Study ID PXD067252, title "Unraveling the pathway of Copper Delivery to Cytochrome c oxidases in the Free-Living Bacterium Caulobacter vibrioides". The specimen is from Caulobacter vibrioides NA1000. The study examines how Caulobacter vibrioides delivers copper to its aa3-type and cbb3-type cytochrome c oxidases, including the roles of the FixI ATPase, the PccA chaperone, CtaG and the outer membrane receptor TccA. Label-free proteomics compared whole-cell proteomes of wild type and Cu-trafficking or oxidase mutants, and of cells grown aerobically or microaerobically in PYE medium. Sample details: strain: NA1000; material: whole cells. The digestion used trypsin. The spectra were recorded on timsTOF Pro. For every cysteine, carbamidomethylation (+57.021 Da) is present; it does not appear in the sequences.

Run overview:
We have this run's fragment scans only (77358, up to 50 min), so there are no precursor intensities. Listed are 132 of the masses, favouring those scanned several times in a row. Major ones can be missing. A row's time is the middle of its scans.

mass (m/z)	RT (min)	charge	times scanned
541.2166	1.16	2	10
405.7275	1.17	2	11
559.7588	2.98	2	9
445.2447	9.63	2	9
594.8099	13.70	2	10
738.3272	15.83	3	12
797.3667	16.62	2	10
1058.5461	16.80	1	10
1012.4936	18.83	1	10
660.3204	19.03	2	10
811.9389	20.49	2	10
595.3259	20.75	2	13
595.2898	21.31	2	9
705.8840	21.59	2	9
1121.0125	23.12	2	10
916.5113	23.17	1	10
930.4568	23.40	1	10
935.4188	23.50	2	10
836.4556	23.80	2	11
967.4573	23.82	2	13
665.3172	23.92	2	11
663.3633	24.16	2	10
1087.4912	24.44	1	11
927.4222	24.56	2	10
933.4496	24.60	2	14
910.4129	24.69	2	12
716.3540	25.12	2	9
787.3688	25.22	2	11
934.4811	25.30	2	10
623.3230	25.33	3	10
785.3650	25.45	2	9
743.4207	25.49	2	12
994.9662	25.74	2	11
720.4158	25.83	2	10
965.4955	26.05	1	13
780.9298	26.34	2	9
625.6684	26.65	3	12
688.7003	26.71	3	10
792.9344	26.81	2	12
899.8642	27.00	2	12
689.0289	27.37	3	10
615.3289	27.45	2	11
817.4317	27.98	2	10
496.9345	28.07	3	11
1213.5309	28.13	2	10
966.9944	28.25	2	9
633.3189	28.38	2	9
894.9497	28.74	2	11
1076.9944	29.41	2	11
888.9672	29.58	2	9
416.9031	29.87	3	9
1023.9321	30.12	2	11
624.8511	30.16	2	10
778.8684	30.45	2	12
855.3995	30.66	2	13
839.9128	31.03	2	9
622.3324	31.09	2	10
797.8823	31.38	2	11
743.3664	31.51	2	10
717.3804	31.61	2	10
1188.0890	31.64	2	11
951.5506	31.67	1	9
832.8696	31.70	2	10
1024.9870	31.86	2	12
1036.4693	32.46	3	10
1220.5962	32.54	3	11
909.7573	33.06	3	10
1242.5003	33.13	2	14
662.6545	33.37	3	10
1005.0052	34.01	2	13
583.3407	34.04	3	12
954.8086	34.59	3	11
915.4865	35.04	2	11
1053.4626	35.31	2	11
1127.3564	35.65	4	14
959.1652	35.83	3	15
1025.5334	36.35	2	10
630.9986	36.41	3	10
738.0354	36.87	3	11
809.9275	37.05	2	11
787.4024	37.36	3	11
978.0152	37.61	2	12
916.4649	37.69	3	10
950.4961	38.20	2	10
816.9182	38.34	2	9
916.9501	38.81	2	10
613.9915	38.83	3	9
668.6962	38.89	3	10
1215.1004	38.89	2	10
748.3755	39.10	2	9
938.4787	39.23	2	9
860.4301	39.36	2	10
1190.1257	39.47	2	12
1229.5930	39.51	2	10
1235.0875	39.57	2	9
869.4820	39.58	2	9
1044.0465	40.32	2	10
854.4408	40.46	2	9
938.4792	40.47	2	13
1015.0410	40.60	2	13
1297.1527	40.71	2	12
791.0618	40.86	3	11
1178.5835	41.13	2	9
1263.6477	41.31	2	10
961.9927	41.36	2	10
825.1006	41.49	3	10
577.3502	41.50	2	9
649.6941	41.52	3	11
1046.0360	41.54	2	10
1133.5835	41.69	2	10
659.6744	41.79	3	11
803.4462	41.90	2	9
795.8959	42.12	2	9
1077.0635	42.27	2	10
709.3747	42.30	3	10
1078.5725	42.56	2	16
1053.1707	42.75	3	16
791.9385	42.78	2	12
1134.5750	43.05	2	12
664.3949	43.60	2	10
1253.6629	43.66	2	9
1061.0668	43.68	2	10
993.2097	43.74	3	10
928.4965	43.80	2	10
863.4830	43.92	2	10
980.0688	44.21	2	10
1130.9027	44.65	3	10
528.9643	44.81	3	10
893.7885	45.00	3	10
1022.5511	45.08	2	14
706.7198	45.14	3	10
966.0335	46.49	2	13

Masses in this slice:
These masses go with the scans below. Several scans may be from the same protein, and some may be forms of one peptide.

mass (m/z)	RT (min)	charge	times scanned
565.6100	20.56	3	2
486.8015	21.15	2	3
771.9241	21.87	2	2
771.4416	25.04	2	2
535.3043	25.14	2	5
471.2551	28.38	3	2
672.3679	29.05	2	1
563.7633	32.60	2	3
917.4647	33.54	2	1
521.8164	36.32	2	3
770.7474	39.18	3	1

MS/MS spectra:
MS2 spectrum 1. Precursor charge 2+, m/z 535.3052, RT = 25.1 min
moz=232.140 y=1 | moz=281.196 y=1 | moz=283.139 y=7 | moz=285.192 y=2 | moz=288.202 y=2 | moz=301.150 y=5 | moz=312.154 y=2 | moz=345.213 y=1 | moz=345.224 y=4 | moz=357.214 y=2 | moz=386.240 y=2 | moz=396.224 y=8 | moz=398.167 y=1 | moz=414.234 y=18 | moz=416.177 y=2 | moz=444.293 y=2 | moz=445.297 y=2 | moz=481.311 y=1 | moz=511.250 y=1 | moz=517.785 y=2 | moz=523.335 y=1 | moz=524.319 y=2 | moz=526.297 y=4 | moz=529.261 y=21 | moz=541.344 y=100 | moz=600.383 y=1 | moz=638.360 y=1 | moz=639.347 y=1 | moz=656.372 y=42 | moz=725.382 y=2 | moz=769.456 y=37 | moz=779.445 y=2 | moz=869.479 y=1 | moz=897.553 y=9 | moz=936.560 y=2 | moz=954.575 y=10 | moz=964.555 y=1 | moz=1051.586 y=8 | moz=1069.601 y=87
Annotated peaks:
mz,ion
232.140,y2
345.224,y3
444.293,y4
541.344,y5
656.372,y6
769.456,y7
897.553,y8
954.575,y9
301.150,b3
414.234,b4
529.261,b5
725.382,b7
524.319,y5-NH3
638.360,y6-H2O
639.347,y6-NH3
936.560,y9-H2O
283.139,b3-H2O
396.224,b4-H2O
511.250,b5-H2O
386.240,a4
526.297,precursor-H2O(2+)
1069.601,precursor
312.154,int. DPV
357.214,int. KLD
Likeliest peptide: DGKLDPVIGR
Conf.: high, 99%
Also possible: nothing close
From: Chaperone protein ClpB (clpB, Q9A9T4)

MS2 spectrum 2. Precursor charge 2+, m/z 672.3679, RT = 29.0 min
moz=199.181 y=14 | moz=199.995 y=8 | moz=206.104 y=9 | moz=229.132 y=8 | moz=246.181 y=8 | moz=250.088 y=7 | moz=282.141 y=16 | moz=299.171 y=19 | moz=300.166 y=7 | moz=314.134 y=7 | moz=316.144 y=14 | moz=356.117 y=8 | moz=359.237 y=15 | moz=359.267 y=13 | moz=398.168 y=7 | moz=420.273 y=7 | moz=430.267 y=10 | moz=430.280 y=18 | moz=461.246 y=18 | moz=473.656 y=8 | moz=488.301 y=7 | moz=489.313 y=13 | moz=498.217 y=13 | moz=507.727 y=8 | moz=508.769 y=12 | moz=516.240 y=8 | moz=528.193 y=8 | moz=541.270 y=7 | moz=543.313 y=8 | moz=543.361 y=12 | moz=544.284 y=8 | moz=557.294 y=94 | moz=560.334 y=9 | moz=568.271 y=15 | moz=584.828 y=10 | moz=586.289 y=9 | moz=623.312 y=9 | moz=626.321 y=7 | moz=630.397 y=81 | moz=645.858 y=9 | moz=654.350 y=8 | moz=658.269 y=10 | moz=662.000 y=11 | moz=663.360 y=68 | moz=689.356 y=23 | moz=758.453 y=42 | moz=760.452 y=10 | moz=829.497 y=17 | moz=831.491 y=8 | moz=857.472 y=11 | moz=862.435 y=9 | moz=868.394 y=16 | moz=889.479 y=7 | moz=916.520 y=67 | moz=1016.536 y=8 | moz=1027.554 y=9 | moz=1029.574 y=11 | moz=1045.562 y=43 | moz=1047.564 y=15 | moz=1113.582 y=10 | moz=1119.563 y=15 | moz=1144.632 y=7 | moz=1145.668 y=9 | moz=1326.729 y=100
Annotated peaks:
mz,ion
359.237,y3
430.280,y4
543.361,y5
630.397,y6
758.453,y7
829.497,y8
916.520,y9
1045.562,y10
1144.632,y11
299.171,b3
586.289,b6
229.132,y2-NH3
1027.554,y10-H2O
282.141,b3-NH3
498.217,b5-NH3
568.271,b6-H2O
663.360,precursor-H2O(2+)
Likeliest peptide: QAVQ[Deamidated]SAQSLALAR
Conf.: high, 99%
Also possible: nothing close
From: Chaperone protein ClpB (clpB, Q9A9T4)

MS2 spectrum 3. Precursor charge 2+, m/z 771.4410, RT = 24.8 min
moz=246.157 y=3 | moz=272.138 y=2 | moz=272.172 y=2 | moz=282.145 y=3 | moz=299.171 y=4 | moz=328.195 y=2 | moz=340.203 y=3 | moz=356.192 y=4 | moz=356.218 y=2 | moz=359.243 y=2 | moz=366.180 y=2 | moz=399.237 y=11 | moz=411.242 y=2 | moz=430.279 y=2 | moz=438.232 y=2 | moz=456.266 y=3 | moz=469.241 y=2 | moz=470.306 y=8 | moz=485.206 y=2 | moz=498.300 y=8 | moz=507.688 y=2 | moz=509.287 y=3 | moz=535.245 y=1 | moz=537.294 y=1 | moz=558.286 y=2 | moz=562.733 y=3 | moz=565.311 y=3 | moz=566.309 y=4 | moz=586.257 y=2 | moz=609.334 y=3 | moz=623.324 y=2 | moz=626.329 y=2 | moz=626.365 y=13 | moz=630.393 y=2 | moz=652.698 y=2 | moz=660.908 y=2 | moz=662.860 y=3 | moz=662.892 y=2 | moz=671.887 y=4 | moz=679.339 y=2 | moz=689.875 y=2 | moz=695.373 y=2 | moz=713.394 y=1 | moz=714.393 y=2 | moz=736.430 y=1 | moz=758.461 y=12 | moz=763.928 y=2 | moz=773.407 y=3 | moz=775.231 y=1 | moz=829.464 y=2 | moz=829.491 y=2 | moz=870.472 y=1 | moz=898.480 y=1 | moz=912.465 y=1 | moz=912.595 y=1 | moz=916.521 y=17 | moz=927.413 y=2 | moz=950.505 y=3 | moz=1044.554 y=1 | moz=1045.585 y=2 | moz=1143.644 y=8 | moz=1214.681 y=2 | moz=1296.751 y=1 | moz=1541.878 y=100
Compared with scan 2, the neutral mass is about 198.15 Da heavier. Shared peaks include scan 2's y3, y4, y6, y7, y8 and y9.
Annotated peaks:
mz,ion
246.157,y2
359.243,y3
430.279,y4
630.393,y6
758.461,y7
829.491,y8
916.521,y9
1143.644,y11
1214.681,y12
671.887,y13(2+)
328.195,b3
399.237,b4
498.300,b5
626.365,b6
713.394,b7
1296.751,b13
662.860,y13-H2O(2+)
609.334,b6-NH3
695.373,b7-H2O
1541.878,precursor
299.171,int. QAV
Likeliest peptide: AKQAVQSAQSLALAR
Conf.: high, 99%
Also possible: nothing close
From: Chaperone protein ClpB (clpB, Q9A9T4)

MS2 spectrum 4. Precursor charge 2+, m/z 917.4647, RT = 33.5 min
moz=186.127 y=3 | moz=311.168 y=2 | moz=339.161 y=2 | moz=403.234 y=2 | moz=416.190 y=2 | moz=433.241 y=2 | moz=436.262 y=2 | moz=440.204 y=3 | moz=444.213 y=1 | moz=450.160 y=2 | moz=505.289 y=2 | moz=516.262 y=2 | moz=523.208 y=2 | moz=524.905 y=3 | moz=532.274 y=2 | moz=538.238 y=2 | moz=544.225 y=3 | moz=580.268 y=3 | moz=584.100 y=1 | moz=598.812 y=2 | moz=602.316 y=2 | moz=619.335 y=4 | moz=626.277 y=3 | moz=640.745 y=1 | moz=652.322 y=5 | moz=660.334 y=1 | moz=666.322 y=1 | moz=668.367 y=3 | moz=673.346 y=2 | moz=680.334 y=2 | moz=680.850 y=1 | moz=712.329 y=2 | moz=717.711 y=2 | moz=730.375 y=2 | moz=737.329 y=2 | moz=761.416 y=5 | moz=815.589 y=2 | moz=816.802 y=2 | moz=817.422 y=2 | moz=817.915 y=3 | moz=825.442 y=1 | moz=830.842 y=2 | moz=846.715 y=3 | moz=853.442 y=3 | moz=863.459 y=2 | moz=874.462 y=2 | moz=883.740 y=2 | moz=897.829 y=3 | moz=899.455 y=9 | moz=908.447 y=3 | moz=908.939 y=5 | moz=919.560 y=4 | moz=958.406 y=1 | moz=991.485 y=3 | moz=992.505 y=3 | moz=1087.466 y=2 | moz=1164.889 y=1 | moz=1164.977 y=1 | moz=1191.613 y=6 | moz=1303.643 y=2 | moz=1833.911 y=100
Annotated peaks:
mz,ion
505.289,y4
619.335,y5
761.416,y7
991.485,y9
1191.613,y11
660.334,y12(2+)
817.422,y16(2+)
444.213,b5
602.316,y5-NH3
673.346,y6-NH3
730.375,y14-H2O(2+)
339.161,b4-H2O
626.277,b7-NH3
712.329,b8-H2O
908.447,precursor-H2O(2+)
908.939,precursor-NH3(2+)
1833.911,precursor
Likeliest peptide: EAGVSAQSLETAANAMRK
Conf.: fairly high, 90%
Also possible: nothing close
From: Chaperone protein ClpB (clpB, Q9A9T4)

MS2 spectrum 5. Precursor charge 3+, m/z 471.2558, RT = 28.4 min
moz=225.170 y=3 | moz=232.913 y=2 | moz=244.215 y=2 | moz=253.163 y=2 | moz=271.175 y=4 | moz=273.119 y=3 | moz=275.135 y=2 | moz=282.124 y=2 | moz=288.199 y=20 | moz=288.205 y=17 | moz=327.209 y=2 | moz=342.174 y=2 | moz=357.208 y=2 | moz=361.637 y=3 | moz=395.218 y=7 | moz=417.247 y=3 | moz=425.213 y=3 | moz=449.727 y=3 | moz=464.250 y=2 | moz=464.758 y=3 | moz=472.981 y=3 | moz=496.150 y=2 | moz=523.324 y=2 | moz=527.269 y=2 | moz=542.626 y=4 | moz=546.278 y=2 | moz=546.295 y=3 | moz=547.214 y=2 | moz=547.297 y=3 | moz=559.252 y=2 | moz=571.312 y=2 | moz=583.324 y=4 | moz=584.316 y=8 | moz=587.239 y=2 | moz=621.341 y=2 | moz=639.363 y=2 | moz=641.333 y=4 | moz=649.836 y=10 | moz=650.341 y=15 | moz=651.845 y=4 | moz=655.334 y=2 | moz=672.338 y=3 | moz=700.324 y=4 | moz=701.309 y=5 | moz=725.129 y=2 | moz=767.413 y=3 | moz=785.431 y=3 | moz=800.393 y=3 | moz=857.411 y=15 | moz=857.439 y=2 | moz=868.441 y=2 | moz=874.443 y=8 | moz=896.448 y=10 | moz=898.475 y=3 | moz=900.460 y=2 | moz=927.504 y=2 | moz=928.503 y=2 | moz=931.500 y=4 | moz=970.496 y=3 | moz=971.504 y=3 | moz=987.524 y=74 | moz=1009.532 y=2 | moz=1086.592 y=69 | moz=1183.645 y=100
Annotated peaks:
mz,ion
288.205,y2
417.247,y3
546.295,y4
874.443,y7
987.524,y8
1086.592,y9
1183.645,y10
395.218,y10(3+)
649.836,y11(2+)
271.175,y2-NH3
800.393,y6-NH3
857.411,y7-NH3
970.496,y8-NH3
583.324,y10-H2O(2+)
641.333,y11-NH3(2+)
650.341,y11(2+) iso1
971.504,y8-NH3 iso1
Likeliest peptide: LDPVIGRDEEIR
Conf.: high, 99%
Also possible: nothing close
From: Chaperone protein ClpB (clpB, Q9A9T4)

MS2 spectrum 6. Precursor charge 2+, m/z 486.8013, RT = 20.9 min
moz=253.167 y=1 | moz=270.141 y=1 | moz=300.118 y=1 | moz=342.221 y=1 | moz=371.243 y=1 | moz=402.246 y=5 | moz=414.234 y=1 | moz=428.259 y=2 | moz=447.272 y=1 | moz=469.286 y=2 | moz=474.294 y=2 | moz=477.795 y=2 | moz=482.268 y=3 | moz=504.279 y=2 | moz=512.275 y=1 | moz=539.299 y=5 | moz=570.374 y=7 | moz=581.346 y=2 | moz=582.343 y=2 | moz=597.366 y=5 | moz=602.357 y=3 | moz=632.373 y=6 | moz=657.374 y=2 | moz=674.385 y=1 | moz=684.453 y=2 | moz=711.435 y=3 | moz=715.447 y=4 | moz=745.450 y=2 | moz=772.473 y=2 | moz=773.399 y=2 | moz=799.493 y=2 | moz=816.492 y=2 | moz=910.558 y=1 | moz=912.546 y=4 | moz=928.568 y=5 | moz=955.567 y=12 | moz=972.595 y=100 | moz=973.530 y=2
Annotated peaks:
mz,ion
474.294,y4
602.357,y5
715.447,y6
816.492,y7
371.243,b3
482.268,b4-NH3
581.346,b5-NH3
477.795,precursor-H2O(2+)
972.595,precursor
Likeliest peptide: RTIQVLSR
Conf.: fairly high, 90%
Also possible: nothing close
From: Chaperone protein ClpB (clpB, Q9A9T4)

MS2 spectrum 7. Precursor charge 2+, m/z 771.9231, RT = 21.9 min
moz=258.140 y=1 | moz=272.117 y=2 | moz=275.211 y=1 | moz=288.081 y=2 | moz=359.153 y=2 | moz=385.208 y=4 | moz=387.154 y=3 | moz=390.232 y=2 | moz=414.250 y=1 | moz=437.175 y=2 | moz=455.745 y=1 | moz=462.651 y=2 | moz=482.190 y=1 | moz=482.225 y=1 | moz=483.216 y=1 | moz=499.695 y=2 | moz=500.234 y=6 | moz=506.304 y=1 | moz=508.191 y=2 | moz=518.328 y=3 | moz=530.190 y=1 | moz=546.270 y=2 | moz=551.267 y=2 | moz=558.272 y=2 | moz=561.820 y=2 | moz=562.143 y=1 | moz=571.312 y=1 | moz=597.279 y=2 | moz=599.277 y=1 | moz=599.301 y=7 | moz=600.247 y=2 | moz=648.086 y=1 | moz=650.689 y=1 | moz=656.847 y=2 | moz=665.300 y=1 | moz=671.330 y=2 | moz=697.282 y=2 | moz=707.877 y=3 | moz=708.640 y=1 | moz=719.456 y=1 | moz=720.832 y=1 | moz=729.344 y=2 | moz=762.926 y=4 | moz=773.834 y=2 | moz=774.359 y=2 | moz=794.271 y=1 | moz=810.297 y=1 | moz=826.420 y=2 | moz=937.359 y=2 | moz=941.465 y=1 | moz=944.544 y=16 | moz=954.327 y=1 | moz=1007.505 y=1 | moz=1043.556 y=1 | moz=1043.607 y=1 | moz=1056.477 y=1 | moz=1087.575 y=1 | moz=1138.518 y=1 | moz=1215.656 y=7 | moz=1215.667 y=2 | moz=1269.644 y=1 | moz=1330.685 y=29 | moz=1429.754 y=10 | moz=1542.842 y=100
Annotated peaks:
mz,ion
275.211,y2
390.232,y3
518.328,y4
944.544,y8
1043.607,y9
1215.656,y11
1330.685,y12
1429.754,y13
385.208,b4
500.234,b5
599.301,b6
571.312,y10-NH3(2+)
656.847,y12-H2O(2+)
482.225,b5-H2O
1007.505,b10-H2O
762.926,precursor-H2O(2+)
1542.842,precursor
288.081,int. N[Deamidated]GD
387.154,int. VN[Deamidated]GD
Likeliest peptide: IVN[Deamidated]GDVPESLKDKK
Conf.: high, 99%
Also possible: nothing close
From: Chaperone protein ClpB (clpB, Q9A9T4)

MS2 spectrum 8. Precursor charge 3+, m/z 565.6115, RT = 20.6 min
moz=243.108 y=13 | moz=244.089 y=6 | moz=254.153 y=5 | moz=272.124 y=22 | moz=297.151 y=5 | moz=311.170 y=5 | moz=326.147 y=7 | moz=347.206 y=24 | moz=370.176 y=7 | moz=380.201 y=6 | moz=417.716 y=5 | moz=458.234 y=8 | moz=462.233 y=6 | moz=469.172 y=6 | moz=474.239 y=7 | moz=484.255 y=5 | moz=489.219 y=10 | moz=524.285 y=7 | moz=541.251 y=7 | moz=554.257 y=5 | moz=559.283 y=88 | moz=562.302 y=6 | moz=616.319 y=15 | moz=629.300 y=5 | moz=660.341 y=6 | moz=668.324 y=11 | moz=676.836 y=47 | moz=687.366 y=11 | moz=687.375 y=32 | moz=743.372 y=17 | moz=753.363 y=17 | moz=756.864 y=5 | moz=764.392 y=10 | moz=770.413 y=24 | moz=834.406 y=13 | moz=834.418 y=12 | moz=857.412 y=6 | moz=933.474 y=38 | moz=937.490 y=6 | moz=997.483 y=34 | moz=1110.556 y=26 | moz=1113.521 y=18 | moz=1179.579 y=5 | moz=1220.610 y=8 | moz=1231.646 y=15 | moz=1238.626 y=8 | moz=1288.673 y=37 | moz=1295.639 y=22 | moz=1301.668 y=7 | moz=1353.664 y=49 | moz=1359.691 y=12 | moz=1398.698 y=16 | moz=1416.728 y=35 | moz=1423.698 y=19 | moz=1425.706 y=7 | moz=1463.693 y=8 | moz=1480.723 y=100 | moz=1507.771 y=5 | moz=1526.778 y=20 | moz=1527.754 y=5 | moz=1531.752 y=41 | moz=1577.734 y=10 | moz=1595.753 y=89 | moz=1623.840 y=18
Annotated peaks:
mz,ion
347.206,y3
462.233,y4
559.283,y5
687.375,y6
834.418,y7
417.716,y7(2+)
997.483,y8
1110.556,y9
1238.626,y10
1295.639,y11
676.836,y12(2+)
1423.698,y13
1480.723,y14
1595.753,y15
272.124,b3
770.413,y7-CH4SO
933.474,y8-CH4SO
1220.610,y10-H2O
1231.646,y11-CH4SO
1288.673,y12-CH4SO
668.324,y12-NH3(2+)
1416.728,y14-CH4SO
1463.693,y14-NH3
1531.752,y15-CH4SO
1577.734,y15-H2O
243.108,int. GGQ
Likeliest peptide: VDGAGGQLYM[Oxidation]KPDTAR
Conf.: high, 99%
Also possible: nothing close
From: Chaperone protein ClpB (clpB, Q9A9T4)
Probable second peptide in the scan: APPQGVHAALPHDSAAR [z=3] - y7 753.363, y9 937.490, y13 1301.668, y15 1526.778, y16 1623.840

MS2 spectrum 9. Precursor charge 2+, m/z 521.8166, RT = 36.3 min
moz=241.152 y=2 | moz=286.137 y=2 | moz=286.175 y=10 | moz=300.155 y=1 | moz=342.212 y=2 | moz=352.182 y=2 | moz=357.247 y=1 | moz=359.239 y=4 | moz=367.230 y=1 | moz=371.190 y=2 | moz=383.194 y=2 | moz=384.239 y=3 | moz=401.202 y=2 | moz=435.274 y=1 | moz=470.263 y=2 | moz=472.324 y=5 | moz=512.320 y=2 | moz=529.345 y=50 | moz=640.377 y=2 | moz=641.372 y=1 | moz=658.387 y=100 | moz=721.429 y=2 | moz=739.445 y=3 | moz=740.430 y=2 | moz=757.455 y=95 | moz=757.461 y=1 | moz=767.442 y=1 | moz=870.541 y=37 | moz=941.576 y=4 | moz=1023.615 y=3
Annotated peaks:
mz,ion
359.239,y3
472.324,y4
529.345,y5
658.387,y6
757.455,y7
870.541,y8
941.576,y9
286.175,b3
342.212,y3-NH3
512.320,y5-NH3
640.377,y6-H2O
739.445,y7-H2O
740.430,y7-NH3
367.230,b4-H2O
286.137,int. VEG
300.155,int. EGL
371.190,int. EGLA
Likeliest peptide: TAIVEGLALR
Conf.: high, 99%
Also possible: nothing close
From: Chaperone protein ClpB (clpB, Q9A9T4)

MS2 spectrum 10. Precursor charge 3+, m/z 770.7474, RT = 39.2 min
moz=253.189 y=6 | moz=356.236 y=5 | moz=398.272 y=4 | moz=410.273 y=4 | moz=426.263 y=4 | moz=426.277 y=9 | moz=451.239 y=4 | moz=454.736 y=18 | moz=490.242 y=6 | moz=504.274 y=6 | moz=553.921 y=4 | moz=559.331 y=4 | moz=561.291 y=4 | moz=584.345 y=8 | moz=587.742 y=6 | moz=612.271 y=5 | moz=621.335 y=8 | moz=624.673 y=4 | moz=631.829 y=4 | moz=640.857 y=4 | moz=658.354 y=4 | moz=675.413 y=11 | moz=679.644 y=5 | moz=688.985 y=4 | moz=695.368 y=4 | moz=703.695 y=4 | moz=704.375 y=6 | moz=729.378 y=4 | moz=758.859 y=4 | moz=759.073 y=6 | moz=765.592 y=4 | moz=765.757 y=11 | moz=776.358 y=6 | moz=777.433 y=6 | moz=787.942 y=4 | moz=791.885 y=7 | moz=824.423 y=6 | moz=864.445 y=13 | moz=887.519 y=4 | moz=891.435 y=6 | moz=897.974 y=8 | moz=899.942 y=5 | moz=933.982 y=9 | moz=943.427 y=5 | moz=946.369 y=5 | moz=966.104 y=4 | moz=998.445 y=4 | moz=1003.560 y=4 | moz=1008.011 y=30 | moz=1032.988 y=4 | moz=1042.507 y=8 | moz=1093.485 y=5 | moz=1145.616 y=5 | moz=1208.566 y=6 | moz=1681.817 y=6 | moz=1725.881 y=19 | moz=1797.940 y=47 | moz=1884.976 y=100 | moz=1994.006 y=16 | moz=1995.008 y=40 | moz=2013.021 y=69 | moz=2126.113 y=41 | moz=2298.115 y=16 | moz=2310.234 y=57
Annotated peaks: none
Likeliest peptide: no reliable match

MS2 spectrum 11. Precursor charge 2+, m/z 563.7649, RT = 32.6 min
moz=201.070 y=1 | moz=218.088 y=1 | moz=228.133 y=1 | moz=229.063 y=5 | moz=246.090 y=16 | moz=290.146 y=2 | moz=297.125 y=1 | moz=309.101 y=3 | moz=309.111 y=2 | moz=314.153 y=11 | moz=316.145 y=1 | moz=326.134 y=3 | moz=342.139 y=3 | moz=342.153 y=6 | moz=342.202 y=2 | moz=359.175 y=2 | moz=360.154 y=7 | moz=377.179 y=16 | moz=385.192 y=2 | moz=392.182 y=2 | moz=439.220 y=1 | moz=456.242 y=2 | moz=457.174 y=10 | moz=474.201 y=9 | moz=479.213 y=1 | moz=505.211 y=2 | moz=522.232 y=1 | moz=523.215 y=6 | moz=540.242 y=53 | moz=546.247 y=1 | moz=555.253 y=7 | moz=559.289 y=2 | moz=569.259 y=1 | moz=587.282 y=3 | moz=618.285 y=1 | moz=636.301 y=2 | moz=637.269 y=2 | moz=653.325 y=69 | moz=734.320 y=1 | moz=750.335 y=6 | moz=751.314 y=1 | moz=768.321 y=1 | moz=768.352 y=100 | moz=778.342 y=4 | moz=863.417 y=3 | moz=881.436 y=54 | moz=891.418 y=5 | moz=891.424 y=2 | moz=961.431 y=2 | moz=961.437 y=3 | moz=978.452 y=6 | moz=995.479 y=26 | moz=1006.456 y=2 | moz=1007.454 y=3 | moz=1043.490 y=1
Annotated peaks:
mz,ion
290.146,y2
377.179,y3
540.242,y4
653.325,y5
768.352,y6
881.436,y7
995.479,y8
246.090,b2
359.175,b3
474.201,b4
587.282,b5
360.154,y3-NH3
522.232,y4-H2O
523.215,y4-NH3
636.301,y5-NH3
863.417,y7-H2O
978.452,y8-NH3
229.063,b2-NH3
457.174,b4-NH3
559.289,a5
555.253,precursor-NH3(2+)
228.133,int. NI
342.202,int. IDL
392.182,int. DLY
456.242,int. NIDL
479.213,int. DLYS
Likeliest peptide: MNIDLYSDR
Conf.: high, 99%
Also possible: nothing close
From: Chaperone protein ClpB (clpB, Q9A9T4)

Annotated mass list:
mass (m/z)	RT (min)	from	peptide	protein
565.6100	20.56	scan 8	VDGAGGQLYM[Oxidation]KPDTAR	clpB
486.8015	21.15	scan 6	RTIQVLSR	clpB
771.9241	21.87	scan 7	IVN[Deamidated]GDVPESLKDKK	clpB
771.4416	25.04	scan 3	AKQAVQSAQSLALAR	clpB
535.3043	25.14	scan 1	DGKLDPVIGR	clpB
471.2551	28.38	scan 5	LDPVIGRDEEIR	clpB
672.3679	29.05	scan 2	QAVQ[Deamidated]SAQSLALAR	clpB
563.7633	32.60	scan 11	MNIDLYSDR	clpB
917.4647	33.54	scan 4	EAGVSAQSLETAANAMRK	clpB
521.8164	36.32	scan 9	TAIVEGLALR	clpB
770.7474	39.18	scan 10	unknown	-

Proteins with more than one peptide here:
- Scans 1, 2, 3, 4, 5, 6, 7, 8, 9 and 11: 10 peptides of Chaperone protein ClpB (clpB, Q9A9T4). These scans cover residues 1-24, 74-89, 128-145, 174-196 and 213-236 of its 859 residues.